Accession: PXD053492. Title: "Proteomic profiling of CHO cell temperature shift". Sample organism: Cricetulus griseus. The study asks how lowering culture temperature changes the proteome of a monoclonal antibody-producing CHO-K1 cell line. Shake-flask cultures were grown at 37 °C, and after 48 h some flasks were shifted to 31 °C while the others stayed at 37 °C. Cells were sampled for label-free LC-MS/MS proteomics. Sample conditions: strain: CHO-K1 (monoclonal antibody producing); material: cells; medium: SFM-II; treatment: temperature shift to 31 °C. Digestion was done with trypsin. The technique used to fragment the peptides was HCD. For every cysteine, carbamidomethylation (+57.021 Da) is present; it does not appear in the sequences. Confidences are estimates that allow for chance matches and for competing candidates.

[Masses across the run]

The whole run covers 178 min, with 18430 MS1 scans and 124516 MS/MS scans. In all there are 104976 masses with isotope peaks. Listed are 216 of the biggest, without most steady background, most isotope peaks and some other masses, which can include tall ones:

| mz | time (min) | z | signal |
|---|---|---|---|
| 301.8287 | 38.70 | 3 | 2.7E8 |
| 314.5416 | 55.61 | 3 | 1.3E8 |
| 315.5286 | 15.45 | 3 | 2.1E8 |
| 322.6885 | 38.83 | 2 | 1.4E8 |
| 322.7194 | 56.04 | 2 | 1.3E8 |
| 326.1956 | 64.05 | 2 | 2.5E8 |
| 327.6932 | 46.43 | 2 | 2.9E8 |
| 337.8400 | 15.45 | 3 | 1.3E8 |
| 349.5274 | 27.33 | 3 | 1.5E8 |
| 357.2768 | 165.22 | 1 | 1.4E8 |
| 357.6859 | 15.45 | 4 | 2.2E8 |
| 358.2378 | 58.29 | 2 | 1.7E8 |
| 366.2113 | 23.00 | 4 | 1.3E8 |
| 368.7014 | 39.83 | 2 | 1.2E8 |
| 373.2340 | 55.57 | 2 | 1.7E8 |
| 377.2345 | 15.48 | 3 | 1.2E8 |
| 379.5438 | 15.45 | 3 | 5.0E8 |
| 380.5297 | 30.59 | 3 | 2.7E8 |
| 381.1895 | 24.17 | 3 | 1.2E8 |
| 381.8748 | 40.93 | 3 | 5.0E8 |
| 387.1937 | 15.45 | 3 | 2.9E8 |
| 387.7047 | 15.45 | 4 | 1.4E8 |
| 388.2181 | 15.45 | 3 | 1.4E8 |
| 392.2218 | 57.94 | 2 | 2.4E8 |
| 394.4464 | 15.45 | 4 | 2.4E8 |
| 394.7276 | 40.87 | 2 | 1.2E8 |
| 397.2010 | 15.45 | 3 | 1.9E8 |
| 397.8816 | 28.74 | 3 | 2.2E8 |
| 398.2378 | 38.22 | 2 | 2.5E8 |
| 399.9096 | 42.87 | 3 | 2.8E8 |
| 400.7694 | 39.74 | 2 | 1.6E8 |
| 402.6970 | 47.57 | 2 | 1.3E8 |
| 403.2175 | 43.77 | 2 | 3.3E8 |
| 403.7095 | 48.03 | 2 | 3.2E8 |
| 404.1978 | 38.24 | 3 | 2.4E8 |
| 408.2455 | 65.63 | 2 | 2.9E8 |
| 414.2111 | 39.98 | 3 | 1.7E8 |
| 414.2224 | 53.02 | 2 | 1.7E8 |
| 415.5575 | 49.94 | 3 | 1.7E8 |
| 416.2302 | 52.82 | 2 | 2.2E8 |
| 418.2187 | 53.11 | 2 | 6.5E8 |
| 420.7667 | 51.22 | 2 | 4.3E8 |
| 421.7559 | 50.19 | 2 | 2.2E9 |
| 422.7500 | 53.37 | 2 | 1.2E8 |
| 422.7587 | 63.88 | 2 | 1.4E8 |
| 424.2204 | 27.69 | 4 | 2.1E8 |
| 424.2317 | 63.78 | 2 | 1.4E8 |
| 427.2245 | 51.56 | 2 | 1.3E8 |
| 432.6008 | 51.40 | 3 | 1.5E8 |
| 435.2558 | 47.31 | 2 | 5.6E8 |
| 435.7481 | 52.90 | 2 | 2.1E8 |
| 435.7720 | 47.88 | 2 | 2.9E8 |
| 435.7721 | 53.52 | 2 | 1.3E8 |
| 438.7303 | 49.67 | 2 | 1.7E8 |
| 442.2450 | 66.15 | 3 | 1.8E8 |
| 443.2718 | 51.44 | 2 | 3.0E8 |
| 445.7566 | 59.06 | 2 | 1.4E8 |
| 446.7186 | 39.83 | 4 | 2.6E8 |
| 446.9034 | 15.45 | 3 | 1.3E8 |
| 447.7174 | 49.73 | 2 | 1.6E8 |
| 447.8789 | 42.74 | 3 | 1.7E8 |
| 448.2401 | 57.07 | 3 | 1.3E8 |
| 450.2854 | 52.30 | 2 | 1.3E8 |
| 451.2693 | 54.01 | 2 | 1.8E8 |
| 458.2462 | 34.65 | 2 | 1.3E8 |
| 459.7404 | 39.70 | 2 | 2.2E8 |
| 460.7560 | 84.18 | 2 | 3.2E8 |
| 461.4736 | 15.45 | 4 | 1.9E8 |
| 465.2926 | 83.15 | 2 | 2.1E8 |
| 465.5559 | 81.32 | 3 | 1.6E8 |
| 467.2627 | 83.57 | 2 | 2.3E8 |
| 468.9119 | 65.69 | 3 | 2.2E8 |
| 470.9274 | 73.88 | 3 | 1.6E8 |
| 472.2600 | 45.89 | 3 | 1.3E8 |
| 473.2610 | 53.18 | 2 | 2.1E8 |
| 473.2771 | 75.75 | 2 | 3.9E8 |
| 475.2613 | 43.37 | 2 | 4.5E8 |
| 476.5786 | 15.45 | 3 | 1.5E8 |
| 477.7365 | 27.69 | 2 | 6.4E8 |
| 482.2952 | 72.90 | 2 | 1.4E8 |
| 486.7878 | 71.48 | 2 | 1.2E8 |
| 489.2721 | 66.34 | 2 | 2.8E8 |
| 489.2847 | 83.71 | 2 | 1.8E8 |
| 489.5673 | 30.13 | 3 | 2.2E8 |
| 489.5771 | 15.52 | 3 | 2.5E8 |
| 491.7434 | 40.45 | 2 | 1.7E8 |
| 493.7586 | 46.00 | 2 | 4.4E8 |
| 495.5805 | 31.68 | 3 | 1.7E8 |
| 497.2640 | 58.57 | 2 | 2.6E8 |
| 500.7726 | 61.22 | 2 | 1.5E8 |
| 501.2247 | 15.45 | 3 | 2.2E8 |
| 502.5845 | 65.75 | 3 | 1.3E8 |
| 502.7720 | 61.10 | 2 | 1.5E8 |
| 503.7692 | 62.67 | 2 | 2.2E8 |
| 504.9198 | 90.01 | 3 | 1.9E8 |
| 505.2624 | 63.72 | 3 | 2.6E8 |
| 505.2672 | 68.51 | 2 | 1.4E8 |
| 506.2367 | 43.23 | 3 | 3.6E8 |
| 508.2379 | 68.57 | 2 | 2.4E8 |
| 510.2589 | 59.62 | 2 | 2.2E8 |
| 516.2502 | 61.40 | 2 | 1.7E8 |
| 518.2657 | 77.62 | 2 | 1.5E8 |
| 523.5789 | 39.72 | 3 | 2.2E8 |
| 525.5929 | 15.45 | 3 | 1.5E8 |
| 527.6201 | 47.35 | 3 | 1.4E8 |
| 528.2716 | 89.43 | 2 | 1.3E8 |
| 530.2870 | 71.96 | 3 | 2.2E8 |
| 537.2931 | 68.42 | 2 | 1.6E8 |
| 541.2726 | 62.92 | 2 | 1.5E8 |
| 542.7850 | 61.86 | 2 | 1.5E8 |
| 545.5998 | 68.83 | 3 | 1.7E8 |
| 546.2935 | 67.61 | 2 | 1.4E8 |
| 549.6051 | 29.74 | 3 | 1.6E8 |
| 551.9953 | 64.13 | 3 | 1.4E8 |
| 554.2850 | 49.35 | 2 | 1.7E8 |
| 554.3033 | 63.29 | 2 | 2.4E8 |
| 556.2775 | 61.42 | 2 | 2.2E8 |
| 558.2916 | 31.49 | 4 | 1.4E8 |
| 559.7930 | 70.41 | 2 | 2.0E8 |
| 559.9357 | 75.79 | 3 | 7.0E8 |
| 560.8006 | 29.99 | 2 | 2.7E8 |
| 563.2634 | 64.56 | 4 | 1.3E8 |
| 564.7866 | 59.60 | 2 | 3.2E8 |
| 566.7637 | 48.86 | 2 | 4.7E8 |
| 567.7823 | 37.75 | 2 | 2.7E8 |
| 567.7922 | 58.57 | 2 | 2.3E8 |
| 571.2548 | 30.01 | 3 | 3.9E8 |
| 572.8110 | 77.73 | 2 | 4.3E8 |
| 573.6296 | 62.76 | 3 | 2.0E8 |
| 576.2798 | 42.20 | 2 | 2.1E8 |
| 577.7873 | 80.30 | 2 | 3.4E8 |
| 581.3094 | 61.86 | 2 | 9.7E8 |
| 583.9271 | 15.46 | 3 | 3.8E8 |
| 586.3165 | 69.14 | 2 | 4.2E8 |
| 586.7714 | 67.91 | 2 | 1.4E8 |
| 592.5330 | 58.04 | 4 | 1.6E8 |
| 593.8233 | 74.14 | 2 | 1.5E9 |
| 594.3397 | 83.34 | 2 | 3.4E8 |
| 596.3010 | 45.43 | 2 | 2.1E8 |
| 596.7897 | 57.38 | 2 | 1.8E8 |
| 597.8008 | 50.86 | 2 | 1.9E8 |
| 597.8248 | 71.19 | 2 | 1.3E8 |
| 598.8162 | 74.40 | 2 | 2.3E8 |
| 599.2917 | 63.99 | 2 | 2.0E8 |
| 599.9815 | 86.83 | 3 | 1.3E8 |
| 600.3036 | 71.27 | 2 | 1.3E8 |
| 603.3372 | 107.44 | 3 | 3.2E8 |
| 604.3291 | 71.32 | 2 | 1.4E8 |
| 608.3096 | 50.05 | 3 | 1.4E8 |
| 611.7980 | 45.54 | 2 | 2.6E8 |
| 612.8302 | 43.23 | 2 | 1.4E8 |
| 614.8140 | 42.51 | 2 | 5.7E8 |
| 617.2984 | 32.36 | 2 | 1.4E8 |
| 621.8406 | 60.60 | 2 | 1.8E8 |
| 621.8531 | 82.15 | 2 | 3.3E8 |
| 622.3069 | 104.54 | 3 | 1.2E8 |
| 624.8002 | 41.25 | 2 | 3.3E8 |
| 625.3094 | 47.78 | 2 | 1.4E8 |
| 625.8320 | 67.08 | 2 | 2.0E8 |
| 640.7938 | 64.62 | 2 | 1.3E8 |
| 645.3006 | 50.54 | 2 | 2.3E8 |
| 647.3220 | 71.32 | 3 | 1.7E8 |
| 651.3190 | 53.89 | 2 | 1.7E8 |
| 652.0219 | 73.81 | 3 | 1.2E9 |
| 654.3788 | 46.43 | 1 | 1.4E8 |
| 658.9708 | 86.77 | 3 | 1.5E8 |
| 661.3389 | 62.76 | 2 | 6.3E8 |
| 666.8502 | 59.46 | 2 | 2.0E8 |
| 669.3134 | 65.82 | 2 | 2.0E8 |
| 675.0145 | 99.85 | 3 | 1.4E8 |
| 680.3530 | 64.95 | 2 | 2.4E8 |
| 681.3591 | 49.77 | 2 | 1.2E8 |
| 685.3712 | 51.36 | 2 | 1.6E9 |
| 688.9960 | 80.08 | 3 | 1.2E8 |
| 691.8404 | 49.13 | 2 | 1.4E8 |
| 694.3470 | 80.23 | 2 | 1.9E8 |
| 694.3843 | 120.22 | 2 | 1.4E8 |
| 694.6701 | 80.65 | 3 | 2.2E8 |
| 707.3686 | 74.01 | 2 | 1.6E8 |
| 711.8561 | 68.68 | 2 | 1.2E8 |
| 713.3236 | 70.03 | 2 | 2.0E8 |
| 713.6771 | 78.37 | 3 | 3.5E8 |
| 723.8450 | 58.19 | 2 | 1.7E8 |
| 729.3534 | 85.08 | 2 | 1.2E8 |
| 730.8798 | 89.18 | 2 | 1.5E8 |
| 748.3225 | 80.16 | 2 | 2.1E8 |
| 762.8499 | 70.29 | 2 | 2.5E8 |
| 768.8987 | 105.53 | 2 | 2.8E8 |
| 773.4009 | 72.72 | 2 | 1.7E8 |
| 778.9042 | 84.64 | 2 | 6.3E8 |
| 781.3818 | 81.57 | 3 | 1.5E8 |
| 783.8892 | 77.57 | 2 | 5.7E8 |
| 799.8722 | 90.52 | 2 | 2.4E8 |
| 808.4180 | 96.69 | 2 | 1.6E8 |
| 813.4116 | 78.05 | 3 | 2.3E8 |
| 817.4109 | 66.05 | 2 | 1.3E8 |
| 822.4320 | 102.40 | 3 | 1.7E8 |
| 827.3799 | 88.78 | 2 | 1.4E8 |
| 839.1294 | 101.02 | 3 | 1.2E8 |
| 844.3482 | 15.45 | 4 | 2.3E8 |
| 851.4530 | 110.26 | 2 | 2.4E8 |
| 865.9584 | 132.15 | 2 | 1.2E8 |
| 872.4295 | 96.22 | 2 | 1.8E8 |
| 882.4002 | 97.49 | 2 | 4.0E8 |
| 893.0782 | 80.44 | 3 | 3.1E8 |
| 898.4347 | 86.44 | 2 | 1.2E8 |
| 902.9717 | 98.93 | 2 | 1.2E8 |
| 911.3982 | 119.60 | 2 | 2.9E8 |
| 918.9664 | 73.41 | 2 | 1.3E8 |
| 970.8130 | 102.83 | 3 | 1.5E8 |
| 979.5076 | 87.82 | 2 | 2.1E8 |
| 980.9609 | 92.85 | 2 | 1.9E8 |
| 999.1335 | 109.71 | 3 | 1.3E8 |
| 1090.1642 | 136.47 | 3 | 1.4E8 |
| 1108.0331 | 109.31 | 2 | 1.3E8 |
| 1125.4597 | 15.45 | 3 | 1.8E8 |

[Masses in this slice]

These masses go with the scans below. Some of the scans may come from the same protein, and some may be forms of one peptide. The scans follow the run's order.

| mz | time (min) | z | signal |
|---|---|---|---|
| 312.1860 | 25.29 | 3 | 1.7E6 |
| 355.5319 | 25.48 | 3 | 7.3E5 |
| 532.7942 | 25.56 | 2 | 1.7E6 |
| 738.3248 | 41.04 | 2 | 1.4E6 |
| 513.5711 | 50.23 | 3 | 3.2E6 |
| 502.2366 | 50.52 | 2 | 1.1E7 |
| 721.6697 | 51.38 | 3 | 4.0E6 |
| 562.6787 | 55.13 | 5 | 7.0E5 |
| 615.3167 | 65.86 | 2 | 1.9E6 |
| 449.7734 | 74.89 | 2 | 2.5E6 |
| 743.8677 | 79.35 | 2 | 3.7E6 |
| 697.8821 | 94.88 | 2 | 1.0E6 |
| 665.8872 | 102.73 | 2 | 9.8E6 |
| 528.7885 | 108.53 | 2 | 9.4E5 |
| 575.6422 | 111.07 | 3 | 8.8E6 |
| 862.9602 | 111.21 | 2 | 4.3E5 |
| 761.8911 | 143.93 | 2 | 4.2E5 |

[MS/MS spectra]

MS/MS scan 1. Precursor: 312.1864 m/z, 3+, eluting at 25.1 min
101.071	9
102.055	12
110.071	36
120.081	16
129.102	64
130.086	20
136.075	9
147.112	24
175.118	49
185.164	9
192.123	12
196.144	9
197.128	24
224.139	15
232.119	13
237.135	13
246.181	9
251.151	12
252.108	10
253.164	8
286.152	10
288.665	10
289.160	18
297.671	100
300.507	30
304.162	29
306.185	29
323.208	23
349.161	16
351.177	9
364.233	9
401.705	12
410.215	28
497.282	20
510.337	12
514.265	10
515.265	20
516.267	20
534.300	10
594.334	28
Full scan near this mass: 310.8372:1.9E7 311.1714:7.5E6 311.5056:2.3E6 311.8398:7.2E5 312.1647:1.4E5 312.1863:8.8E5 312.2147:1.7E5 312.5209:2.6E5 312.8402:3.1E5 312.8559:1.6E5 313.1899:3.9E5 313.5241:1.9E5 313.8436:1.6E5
ID: QLVPNHVK
How sure: 99%
Protein: Epoxide hydrolase (LOC100758590, A0A8C2QP60)
Fragment matches:
101.071  a1+
110.071  imm(H)
129.102  y1-H2O+
130.086  y1-NH3+
147.112  y1+
192.123  y3++
197.128  internal-VP
224.139  b2-H2O+
237.135  internal-HV
246.181  y2+
252.108  internal-NH
289.160  y5-NH3++
297.671  y5++
306.185  p-H2O+++
323.208  b3-H2O+
349.161  internal-PNH
351.177  internal-NHV
497.282  y4+
534.300  b5-H2O+
594.334  y5+

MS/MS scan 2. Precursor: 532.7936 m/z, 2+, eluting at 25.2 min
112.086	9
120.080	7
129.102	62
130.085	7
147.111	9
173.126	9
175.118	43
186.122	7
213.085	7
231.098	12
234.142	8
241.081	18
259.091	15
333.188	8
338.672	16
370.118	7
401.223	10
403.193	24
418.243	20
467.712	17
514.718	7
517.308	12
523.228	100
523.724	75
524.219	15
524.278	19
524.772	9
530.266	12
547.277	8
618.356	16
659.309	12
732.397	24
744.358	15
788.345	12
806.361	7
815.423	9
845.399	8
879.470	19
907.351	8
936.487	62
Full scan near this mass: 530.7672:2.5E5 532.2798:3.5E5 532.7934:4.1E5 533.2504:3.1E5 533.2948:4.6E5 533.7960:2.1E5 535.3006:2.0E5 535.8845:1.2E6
ID: KGFNTVATAR
How sure: 99%
Protein: Epoxide hydrolase (LOC100758590, A0A8C2QP60)
Fragment matches:
112.086  imm(R-NH3)
120.080  imm(F)
175.118  y1+
186.122  b2+
333.188  b3+
418.243  y4+
517.308  y5+
524.278  p-NH3++
530.266  b5-H2O+
618.356  y6+
732.397  y7+
879.470  y8+
936.487  y9+

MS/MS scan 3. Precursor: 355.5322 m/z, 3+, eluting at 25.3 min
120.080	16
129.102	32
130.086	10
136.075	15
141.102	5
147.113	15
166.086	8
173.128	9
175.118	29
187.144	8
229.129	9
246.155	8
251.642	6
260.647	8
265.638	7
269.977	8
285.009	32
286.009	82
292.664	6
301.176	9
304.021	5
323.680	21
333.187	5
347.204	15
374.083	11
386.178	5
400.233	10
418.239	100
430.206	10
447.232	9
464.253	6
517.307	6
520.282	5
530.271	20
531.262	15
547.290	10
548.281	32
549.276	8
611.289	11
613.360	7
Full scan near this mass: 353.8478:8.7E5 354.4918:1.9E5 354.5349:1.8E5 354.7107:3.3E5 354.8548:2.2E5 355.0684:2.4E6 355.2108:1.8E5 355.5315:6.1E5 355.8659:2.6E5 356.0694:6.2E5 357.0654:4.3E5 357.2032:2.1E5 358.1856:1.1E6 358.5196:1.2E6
Same neutral mass as scan 2, in a different charge state and at about the same time. Recurring here: that scan's b3+, y1+, y4+ and y5+.
ID: KGFNTVATAR
How sure: 99%
Protein: Epoxide hydrolase (LOC100758590, A0A8C2QP60)
Fragment matches:
120.080  imm(F)
175.118  y1+
229.129  y2-NH3+
246.155  y2+
265.638  b5-H2O++
333.187  b3+
347.204  y3+
400.233  y4-H2O+
418.239  y4+
430.206  b4-NH3+
447.232  b4+
517.307  y5+
520.282  a5+
530.271  b5-H2O+
548.281  b5+

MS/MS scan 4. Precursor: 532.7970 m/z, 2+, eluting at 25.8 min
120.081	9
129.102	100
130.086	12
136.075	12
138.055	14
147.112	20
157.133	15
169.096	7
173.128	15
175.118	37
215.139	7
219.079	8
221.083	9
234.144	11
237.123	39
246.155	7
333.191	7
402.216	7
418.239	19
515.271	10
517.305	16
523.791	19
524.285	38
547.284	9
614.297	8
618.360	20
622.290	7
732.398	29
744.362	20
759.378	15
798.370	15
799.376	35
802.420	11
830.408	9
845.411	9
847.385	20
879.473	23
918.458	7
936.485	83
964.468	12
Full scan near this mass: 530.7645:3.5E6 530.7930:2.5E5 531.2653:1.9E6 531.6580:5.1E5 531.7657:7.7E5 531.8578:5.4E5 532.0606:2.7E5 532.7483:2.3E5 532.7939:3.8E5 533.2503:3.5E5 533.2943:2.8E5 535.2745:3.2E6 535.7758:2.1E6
The same neutral mass as scan 3, in a different charge state and at about the same time. Shared peaks include that scan's b3+, y1+, y2+, y4+ and y5+.
ID: KGFNTVATAR
How sure: 90%
Protein: Epoxide hydrolase (LOC100758590, A0A8C2QP60)
Fragment matches:
120.081  imm(F)
169.096  b2-NH3+
175.118  y1+
246.155  y2+
333.191  b3+
418.239  y4+
517.305  y5+
523.791  p-H2O++
524.285  p-NH3++
618.360  y6+
732.398  y7+
879.473  y8+
936.485  y9+

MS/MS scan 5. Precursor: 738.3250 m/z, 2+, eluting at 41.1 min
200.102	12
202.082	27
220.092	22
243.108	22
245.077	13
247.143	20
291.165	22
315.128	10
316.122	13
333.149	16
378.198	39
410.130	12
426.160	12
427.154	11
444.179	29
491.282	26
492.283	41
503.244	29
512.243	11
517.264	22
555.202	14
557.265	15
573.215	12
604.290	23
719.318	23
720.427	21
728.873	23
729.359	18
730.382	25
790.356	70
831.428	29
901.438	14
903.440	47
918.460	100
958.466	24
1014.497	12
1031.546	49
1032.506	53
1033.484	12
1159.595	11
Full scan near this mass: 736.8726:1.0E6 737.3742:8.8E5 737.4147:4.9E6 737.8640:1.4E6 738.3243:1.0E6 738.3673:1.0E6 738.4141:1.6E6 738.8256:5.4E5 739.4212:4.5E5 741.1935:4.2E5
ID: EDAQEIADTPSGDK
How sure: 99%
Protein: a variant or close relative of Annexin (Anxa6, A0A8C2LS71)
Fragment matches:
245.077  b2+
315.128  internal-DAQ
426.160  b4-H2O+
503.244  y5+
555.202  b5-H2O+
573.215  b5+
604.290  y6+
719.318  y7+
790.356  y8+
903.440  y9+

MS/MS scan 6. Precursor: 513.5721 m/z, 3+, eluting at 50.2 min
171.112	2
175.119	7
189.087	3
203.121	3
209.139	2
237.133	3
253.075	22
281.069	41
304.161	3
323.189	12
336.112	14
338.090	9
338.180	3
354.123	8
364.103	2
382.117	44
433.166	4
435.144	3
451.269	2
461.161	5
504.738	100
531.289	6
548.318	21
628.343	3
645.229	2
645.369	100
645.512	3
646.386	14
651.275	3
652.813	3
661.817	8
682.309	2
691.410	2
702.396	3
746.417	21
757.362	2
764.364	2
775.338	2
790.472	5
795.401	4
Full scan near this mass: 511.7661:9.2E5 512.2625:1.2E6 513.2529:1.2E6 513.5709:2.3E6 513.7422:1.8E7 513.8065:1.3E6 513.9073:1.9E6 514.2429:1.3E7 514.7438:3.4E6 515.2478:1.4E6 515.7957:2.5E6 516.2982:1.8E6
ID: SEYRDLEDGGLER
How sure: 90%
Protein: Epoxide hydrolase (LOC100758590, A0A8C2QP60)
Fragment matches:
175.119  y1+
189.087  a2+
304.161  y2+
531.289  y5+
651.275  b5+
652.813  y11-H2O++
661.817  y11++
764.364  b6+

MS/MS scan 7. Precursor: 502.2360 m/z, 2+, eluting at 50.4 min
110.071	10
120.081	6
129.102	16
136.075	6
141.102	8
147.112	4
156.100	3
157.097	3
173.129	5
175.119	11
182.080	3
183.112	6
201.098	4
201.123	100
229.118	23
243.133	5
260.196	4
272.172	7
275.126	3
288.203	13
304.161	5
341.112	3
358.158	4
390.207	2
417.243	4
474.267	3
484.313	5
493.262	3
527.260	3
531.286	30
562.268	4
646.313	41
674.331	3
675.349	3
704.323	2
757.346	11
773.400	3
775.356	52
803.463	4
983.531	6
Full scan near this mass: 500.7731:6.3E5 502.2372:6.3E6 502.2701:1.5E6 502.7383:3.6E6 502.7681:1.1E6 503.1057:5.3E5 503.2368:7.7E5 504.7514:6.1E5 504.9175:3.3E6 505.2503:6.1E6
Compared with scan 6, this peptide measures about 535.24 Da lighter. Recurring here: that scan's y1+, y2+ and y5+.
ID: DLEDGGLER
How sure: 99%
Protein: Epoxide hydrolase (LOC100758590, A0A8C2QP60)
Fragment matches:
175.119  y1+
201.123  a2+
229.118  b2+
243.133  internal-LE
304.161  y2+
358.158  b3+
417.243  y3+
474.267  y4+
531.286  y5+
646.313  y6+
757.346  y7-H2O+
775.356  y7+

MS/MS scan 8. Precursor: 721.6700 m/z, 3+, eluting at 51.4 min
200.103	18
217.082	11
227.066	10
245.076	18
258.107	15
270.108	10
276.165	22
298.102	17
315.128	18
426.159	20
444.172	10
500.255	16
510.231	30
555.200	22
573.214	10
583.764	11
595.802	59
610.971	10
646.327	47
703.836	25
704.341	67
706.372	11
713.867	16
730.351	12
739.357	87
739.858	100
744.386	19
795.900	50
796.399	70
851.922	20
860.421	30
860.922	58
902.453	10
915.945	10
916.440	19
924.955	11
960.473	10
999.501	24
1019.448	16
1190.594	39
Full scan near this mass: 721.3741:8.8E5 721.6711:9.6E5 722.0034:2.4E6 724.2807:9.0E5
Against scan 5, this peptide measures about 687.35 Da heavier. Recurring here: scan 5's b2+ and b5+. Moved by the same mass: scan 5's y5+ to 1190.594 (y11+ here).
ID: EDAQEIADTPSGDKTSLETR
How sure: 90%
Protein: a variant or close relative of Annexin (Anxa6, A0A8C2LS71)
Fragment matches:
200.103  internal-AQ
217.082  a2+
227.066  b2-H2O+
245.076  b2+
258.107  internal-QE
276.165  y2+
298.102  b3-H2O+
315.128  internal-DAQ
426.159  b4-H2O+
444.172  b4+
555.200  b5-H2O+
573.214  b5+
595.802  y11++
646.327  y12++
703.836  y13++
706.372  y6+
730.351  y14-H2O++
739.357  y14++
739.858  y14++ isotope
795.900  y15++
796.399  y15++ isotope
860.421  y16++
860.922  y16++ isotope
915.945  y17-NH3++
916.440  y17-NH3++ isotope
1190.594  y11+

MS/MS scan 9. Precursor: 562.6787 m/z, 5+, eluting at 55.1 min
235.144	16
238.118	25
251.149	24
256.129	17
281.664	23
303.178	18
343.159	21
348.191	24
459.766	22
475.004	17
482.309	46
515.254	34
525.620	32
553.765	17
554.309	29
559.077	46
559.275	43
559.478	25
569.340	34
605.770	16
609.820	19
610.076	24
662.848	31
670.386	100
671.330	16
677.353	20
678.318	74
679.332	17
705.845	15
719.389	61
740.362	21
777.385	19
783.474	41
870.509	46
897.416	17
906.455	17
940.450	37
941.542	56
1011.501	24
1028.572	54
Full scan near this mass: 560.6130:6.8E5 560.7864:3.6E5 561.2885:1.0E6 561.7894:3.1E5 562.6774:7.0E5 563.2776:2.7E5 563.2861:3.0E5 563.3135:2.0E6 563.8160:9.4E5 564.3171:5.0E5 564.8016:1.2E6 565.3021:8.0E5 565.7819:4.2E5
ID: EDESIRPFKVETSDEEIKDLHHR
How sure: 60%
Protein: Epoxide hydrolase (LOC100758590, A0A8C2QP60), if the peptide is right
Fragment matches:
281.664  y4++
459.766  y7++
559.077  p-H2O^5
559.275  p-NH3^5
559.478  p-NH3^5 isotope
677.353  y5+
740.362  y12++
Probably co-isolated: IAYVYPDQR (2+, m/z 562.79): y2+ 303.178, b3+ 348.191, y4+ 515.254, y5+ 678.318, y6+ 777.385, y7+ 940.450

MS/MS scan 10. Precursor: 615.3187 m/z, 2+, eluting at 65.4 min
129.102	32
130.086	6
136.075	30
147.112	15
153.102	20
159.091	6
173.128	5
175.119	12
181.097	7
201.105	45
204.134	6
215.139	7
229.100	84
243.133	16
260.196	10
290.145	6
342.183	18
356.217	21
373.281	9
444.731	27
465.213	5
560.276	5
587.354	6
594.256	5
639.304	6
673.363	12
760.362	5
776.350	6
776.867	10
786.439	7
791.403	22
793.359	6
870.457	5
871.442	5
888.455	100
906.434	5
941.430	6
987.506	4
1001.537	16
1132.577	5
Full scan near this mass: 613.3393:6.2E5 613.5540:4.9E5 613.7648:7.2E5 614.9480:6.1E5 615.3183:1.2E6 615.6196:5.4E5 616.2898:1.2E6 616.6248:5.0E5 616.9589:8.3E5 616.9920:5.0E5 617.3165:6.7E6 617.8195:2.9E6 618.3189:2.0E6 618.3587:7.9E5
ID: PMLPPNTFQGK
How sure: 99%
Protein: 2,4-dienoyl-CoA reductase [(3E)-enoyl-CoA-producing], mitochondrial (Decr1, A0A8C2MHH5)
Fragment matches:
129.102  y1-H2O+
130.086  y1-NH3+
147.112  y1+
201.105  a2+
204.134  y2+
229.100  b2+
342.183  b3+
444.731  y8++
791.403  y7+
888.455  y8+
1001.537  y9+
1132.577  y10+

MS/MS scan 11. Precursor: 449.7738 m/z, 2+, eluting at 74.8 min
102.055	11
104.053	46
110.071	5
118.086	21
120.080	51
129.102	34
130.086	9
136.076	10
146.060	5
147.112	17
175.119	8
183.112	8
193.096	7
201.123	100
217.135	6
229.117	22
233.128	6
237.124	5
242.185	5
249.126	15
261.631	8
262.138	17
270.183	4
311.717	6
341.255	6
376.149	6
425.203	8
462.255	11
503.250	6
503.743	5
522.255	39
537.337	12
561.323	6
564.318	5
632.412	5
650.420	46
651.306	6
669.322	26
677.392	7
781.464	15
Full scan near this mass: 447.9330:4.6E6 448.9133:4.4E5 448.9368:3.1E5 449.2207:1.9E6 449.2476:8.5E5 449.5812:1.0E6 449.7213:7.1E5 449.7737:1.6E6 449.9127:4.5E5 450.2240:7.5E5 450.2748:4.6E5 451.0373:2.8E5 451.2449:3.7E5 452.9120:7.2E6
ID: TPKPLLMV
How sure: 45%
Protein: Epoxide hydrolase (LOC100758590, A0A8C2QP60), if the peptide is right
Fragment matches:
104.053  imm(M)
118.086  y1+
249.126  y2+
537.337  b5+
632.412  b6-H2O+
650.420  b6+
781.464  b7+

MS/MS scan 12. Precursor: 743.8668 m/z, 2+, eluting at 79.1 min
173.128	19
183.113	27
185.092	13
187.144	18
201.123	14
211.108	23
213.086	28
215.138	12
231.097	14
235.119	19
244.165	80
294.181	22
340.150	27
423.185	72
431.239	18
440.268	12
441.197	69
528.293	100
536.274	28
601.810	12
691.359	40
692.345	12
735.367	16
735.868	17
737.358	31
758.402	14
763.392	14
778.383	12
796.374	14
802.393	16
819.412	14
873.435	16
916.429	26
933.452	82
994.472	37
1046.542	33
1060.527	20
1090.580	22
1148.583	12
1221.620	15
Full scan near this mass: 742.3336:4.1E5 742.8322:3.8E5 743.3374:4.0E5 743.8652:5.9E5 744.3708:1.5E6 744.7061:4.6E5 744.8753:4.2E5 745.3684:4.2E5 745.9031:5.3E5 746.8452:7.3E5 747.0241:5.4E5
ID: (-17.03)-QVETLNQYPHFK
How sure: 99%
Protein: Epoxide hydrolase (LOC100758590, A0A8C2QP60)
Fragment matches:
183.113  a2+
187.144  internal-TL-CO
211.108  b2+
213.086  internal-ET-H2O
215.138  internal-TL
231.097  internal-ET
235.119  internal-PH
294.181  y2+
340.150  b3+
423.185  b4-H2O+
431.239  y3+
441.197  b4+
528.293  y4+
536.274  b5-H2O+
691.359  y5+
802.393  y6-NH3+
819.412  y6+
916.429  y7-NH3+
933.452  y7+
1046.542  y8+

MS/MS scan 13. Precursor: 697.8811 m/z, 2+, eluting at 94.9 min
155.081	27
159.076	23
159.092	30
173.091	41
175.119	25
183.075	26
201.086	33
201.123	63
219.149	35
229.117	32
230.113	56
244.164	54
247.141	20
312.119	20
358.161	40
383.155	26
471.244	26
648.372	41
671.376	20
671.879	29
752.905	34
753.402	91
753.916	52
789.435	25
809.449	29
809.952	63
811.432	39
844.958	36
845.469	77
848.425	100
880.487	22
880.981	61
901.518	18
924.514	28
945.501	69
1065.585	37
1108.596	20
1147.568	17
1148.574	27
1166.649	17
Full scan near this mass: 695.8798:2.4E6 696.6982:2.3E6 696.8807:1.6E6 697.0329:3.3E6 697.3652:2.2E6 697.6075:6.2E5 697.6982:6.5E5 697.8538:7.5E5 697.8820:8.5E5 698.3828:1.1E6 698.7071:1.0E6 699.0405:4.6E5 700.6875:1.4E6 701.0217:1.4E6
ID: DIELLYPFKEK
How sure: 99%
Protein: Epoxide hydrolase (LOC100758590, A0A8C2QP60)
Fragment matches:
201.123  a2+
229.117  b2+
358.161  b3+
471.244  b4+
648.372  y5+
811.432  y6+
924.514  y7+
1166.649  y9+

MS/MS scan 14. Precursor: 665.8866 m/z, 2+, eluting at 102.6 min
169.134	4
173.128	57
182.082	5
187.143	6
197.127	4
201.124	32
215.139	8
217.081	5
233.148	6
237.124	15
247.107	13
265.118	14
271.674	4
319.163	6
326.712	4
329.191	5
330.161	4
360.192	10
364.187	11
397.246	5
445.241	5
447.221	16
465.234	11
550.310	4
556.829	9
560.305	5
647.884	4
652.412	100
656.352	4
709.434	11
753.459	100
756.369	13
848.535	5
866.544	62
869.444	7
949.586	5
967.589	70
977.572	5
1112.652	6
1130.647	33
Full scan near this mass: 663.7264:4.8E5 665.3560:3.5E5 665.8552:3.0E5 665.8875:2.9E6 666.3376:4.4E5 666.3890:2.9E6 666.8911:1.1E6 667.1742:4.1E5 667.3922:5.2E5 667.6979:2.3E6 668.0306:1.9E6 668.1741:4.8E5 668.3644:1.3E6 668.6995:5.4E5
ID: SLYTLTPLLGPR
How sure: 99%
Protein: Epoxide hydrolase (LOC100758590, A0A8C2QP60)
Fragment matches:
173.128  a2+
187.143  internal-TL-CO
197.127  internal-TL-H2O
201.124  b2+
215.139  internal-TL
237.124  internal-YT-CO
247.107  internal-YT-H2O
265.118  internal-YT
326.712  y6++
329.191  y3+
364.187  b3+
447.221  b4-H2O+
465.234  b4+
556.829  y10-H2O++
560.305  b5-H2O+
652.412  y6+
753.459  y7+
848.535  y8-H2O+
866.544  y8+
949.586  y9-H2O+
967.589  y9+
1112.652  y10-H2O+
1130.647  y10+

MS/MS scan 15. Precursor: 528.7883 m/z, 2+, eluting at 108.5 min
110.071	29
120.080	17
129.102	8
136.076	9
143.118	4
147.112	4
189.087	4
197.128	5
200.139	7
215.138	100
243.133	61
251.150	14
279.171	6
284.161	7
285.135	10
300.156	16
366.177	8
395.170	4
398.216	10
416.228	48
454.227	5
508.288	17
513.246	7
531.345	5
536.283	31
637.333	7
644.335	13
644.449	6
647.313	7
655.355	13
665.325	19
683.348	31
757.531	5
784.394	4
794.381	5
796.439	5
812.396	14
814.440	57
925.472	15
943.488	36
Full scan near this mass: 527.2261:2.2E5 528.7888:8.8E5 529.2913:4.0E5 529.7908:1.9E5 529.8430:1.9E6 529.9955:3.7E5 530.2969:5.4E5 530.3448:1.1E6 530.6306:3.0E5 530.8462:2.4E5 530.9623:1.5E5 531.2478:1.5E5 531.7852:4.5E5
ID: IEGLDIHFI
How sure: 99%
Protein: Epoxide hydrolase (LOC100758590, A0A8C2QP60)
Fragment matches:
110.071  imm(H)
120.080  imm(F)
215.138  a2+
243.133  b2+
251.150  internal-IH
279.171  y2+
285.135  internal-HF
300.156  b3+
366.177  internal-DIH
398.216  y3-H2O+
416.228  y3+
513.246  internal-DIHF
644.335  y5+
796.439  y7-H2O+
814.440  y7+
925.472  b8+
943.488  y8+

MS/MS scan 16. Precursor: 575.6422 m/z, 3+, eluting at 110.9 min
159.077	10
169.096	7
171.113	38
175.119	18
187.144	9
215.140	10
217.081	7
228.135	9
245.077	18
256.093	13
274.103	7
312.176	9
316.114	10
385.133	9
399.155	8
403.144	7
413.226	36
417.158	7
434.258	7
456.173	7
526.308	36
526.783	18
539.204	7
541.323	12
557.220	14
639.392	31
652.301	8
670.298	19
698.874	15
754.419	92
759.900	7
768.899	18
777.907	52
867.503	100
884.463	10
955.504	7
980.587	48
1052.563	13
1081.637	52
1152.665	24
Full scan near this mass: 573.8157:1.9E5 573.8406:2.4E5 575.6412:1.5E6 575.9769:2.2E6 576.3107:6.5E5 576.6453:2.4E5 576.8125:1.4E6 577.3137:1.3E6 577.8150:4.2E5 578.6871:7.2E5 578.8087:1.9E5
ID: GIGTDEATIIDIITHR
How sure: 99%
Protein: Annexin (Anxa6, A0A8C2LS71)
Fragment matches:
159.077  internal-GT
171.113  b2+
175.119  y1+
187.144  internal-TI-CO
215.140  internal-TI
217.081  internal-TD
228.135  b3+
245.077  internal-DE
256.093  internal-GTD-H2O
274.103  internal-GTD
312.176  y2+
316.114  internal-DEA
403.144  internal-GTDE
413.226  y3+
417.158  internal-TDEA
434.258  y7++
526.308  y4+
541.323  y9++
639.392  y5+
698.874  y12++
754.419  y6+
768.899  y14-H2O++
777.907  y14++
867.503  y7+
980.587  y8+
1081.637  y9+
1152.665  y10+

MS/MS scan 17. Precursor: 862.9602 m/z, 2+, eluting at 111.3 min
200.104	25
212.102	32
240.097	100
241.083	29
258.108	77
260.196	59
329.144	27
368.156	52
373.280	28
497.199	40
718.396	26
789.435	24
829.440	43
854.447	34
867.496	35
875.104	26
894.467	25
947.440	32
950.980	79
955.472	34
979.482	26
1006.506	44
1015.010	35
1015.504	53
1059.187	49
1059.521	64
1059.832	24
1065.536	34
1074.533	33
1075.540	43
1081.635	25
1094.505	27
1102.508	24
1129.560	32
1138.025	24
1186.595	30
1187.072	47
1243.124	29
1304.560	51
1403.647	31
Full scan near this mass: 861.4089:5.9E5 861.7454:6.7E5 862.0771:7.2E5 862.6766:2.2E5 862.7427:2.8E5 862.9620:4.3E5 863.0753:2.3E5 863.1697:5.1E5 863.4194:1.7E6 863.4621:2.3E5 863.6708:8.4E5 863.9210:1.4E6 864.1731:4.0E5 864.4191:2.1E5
ID: GIGTDEATIIDIITHR
How sure: 60%
Protein: Annexin (Anxa6, A0A8C2LS71), if the peptide is right
Fragment matches:
854.447  p-NH3++
867.496  y7+
1081.635  y9+

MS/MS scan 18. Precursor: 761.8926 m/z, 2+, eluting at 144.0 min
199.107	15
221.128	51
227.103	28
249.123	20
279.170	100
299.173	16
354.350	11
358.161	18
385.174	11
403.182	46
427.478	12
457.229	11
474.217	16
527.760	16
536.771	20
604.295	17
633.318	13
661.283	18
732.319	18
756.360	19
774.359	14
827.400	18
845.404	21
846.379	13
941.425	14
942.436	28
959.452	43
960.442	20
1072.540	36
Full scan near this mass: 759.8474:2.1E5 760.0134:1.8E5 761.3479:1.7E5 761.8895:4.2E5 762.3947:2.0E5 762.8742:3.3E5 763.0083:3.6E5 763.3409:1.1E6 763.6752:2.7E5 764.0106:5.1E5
ID: LGTMEELANLATFL
How sure: 90%
Protein: 2,4-dienoyl-CoA reductase [(3E)-enoyl-CoA-producing], mitochondrial (Decr1, A0A8C2MHH5)
Fragment matches:
221.128  internal-TF-CO
249.123  internal-TF
279.170  y2+
299.173  internal-LAN
661.283  b6+
756.360  b7-H2O+
774.359  b7+
827.400  b8-H2O+
845.404  b8+
941.425  b9-H2O+
942.436  b9-NH3+
959.452  b9+
1072.540  b10+

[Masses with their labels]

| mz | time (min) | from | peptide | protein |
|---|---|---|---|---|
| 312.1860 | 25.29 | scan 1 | QLVPNHVK | Epoxide hydrolase (A0A8C2QP60) |
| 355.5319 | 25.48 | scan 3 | KGFNTVATAR | Epoxide hydrolase (A0A8C2QP60) |
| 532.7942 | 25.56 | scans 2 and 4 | KGFNTVATAR | Epoxide hydrolase (A0A8C2QP60) |
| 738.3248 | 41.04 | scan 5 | EDAQEIADTPSGDK | a variant or close relative of Anxa6 |
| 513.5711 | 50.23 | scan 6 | SEYRDLEDGGLER | Epoxide hydrolase (A0A8C2QP60) |
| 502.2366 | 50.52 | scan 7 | DLEDGGLER | Epoxide hydrolase (A0A8C2QP60) |
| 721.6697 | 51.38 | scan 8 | EDAQEIADTPSGDKTSLETR | a variant or close relative of Anxa6 |
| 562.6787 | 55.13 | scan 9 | EDESIRPFKVETSDEEIKDLHHR (uncertain) | Epoxide hydrolase (A0A8C2QP60), if the peptide is right |
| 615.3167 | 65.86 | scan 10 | PMLPPNTFQGK | Decr1 |
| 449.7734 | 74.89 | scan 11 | TPKPLLMV (only a guess) | Epoxide hydrolase (A0A8C2QP60), if the peptide is right |
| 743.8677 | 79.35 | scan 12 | (-17.03)-QVETLNQYPHFK | Epoxide hydrolase (A0A8C2QP60) |
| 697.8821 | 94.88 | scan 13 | DIELLYPFKEK | Epoxide hydrolase (A0A8C2QP60) |
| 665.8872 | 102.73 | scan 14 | SLYTLTPLLGPR | Epoxide hydrolase (A0A8C2QP60) |
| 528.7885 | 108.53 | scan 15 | IEGLDIHFI | Epoxide hydrolase (A0A8C2QP60) |
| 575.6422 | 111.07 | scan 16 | GIGTDEATIIDIITHR | Anxa6 |
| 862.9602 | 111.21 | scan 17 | GIGTDEATIIDIITHR (uncertain) | Anxa6, if the peptide is right |
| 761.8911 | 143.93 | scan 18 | LGTMEELANLATFL | Decr1 |

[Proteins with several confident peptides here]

- Scans 1, 2, 3, 4, 6, 7, 12, 13, 14 and 15: 8 peptides of Epoxide hydrolase (LOC100758590, A0A8C2QP60). These scans cover residues 106-117, 120-128, 197-206, 237-244, 256-267, 278-288 and 335-347 of its 455 residues. Scans 9 and 11 may belong here too.
- Scans 5, 8 and 16: 3 peptides of Annexin (Anxa6, A0A8C2LS71) or of its close relatives. Scan 17 may belong here too.
- Scans 10 and 18: 2 peptides of 2,4-dienoyl-CoA reductase [(3E)-enoyl-CoA-producing], mitochondrial (Decr1, A0A8C2MHH5). These scans cover residues 50-60 and 271-284 of its 335 residues.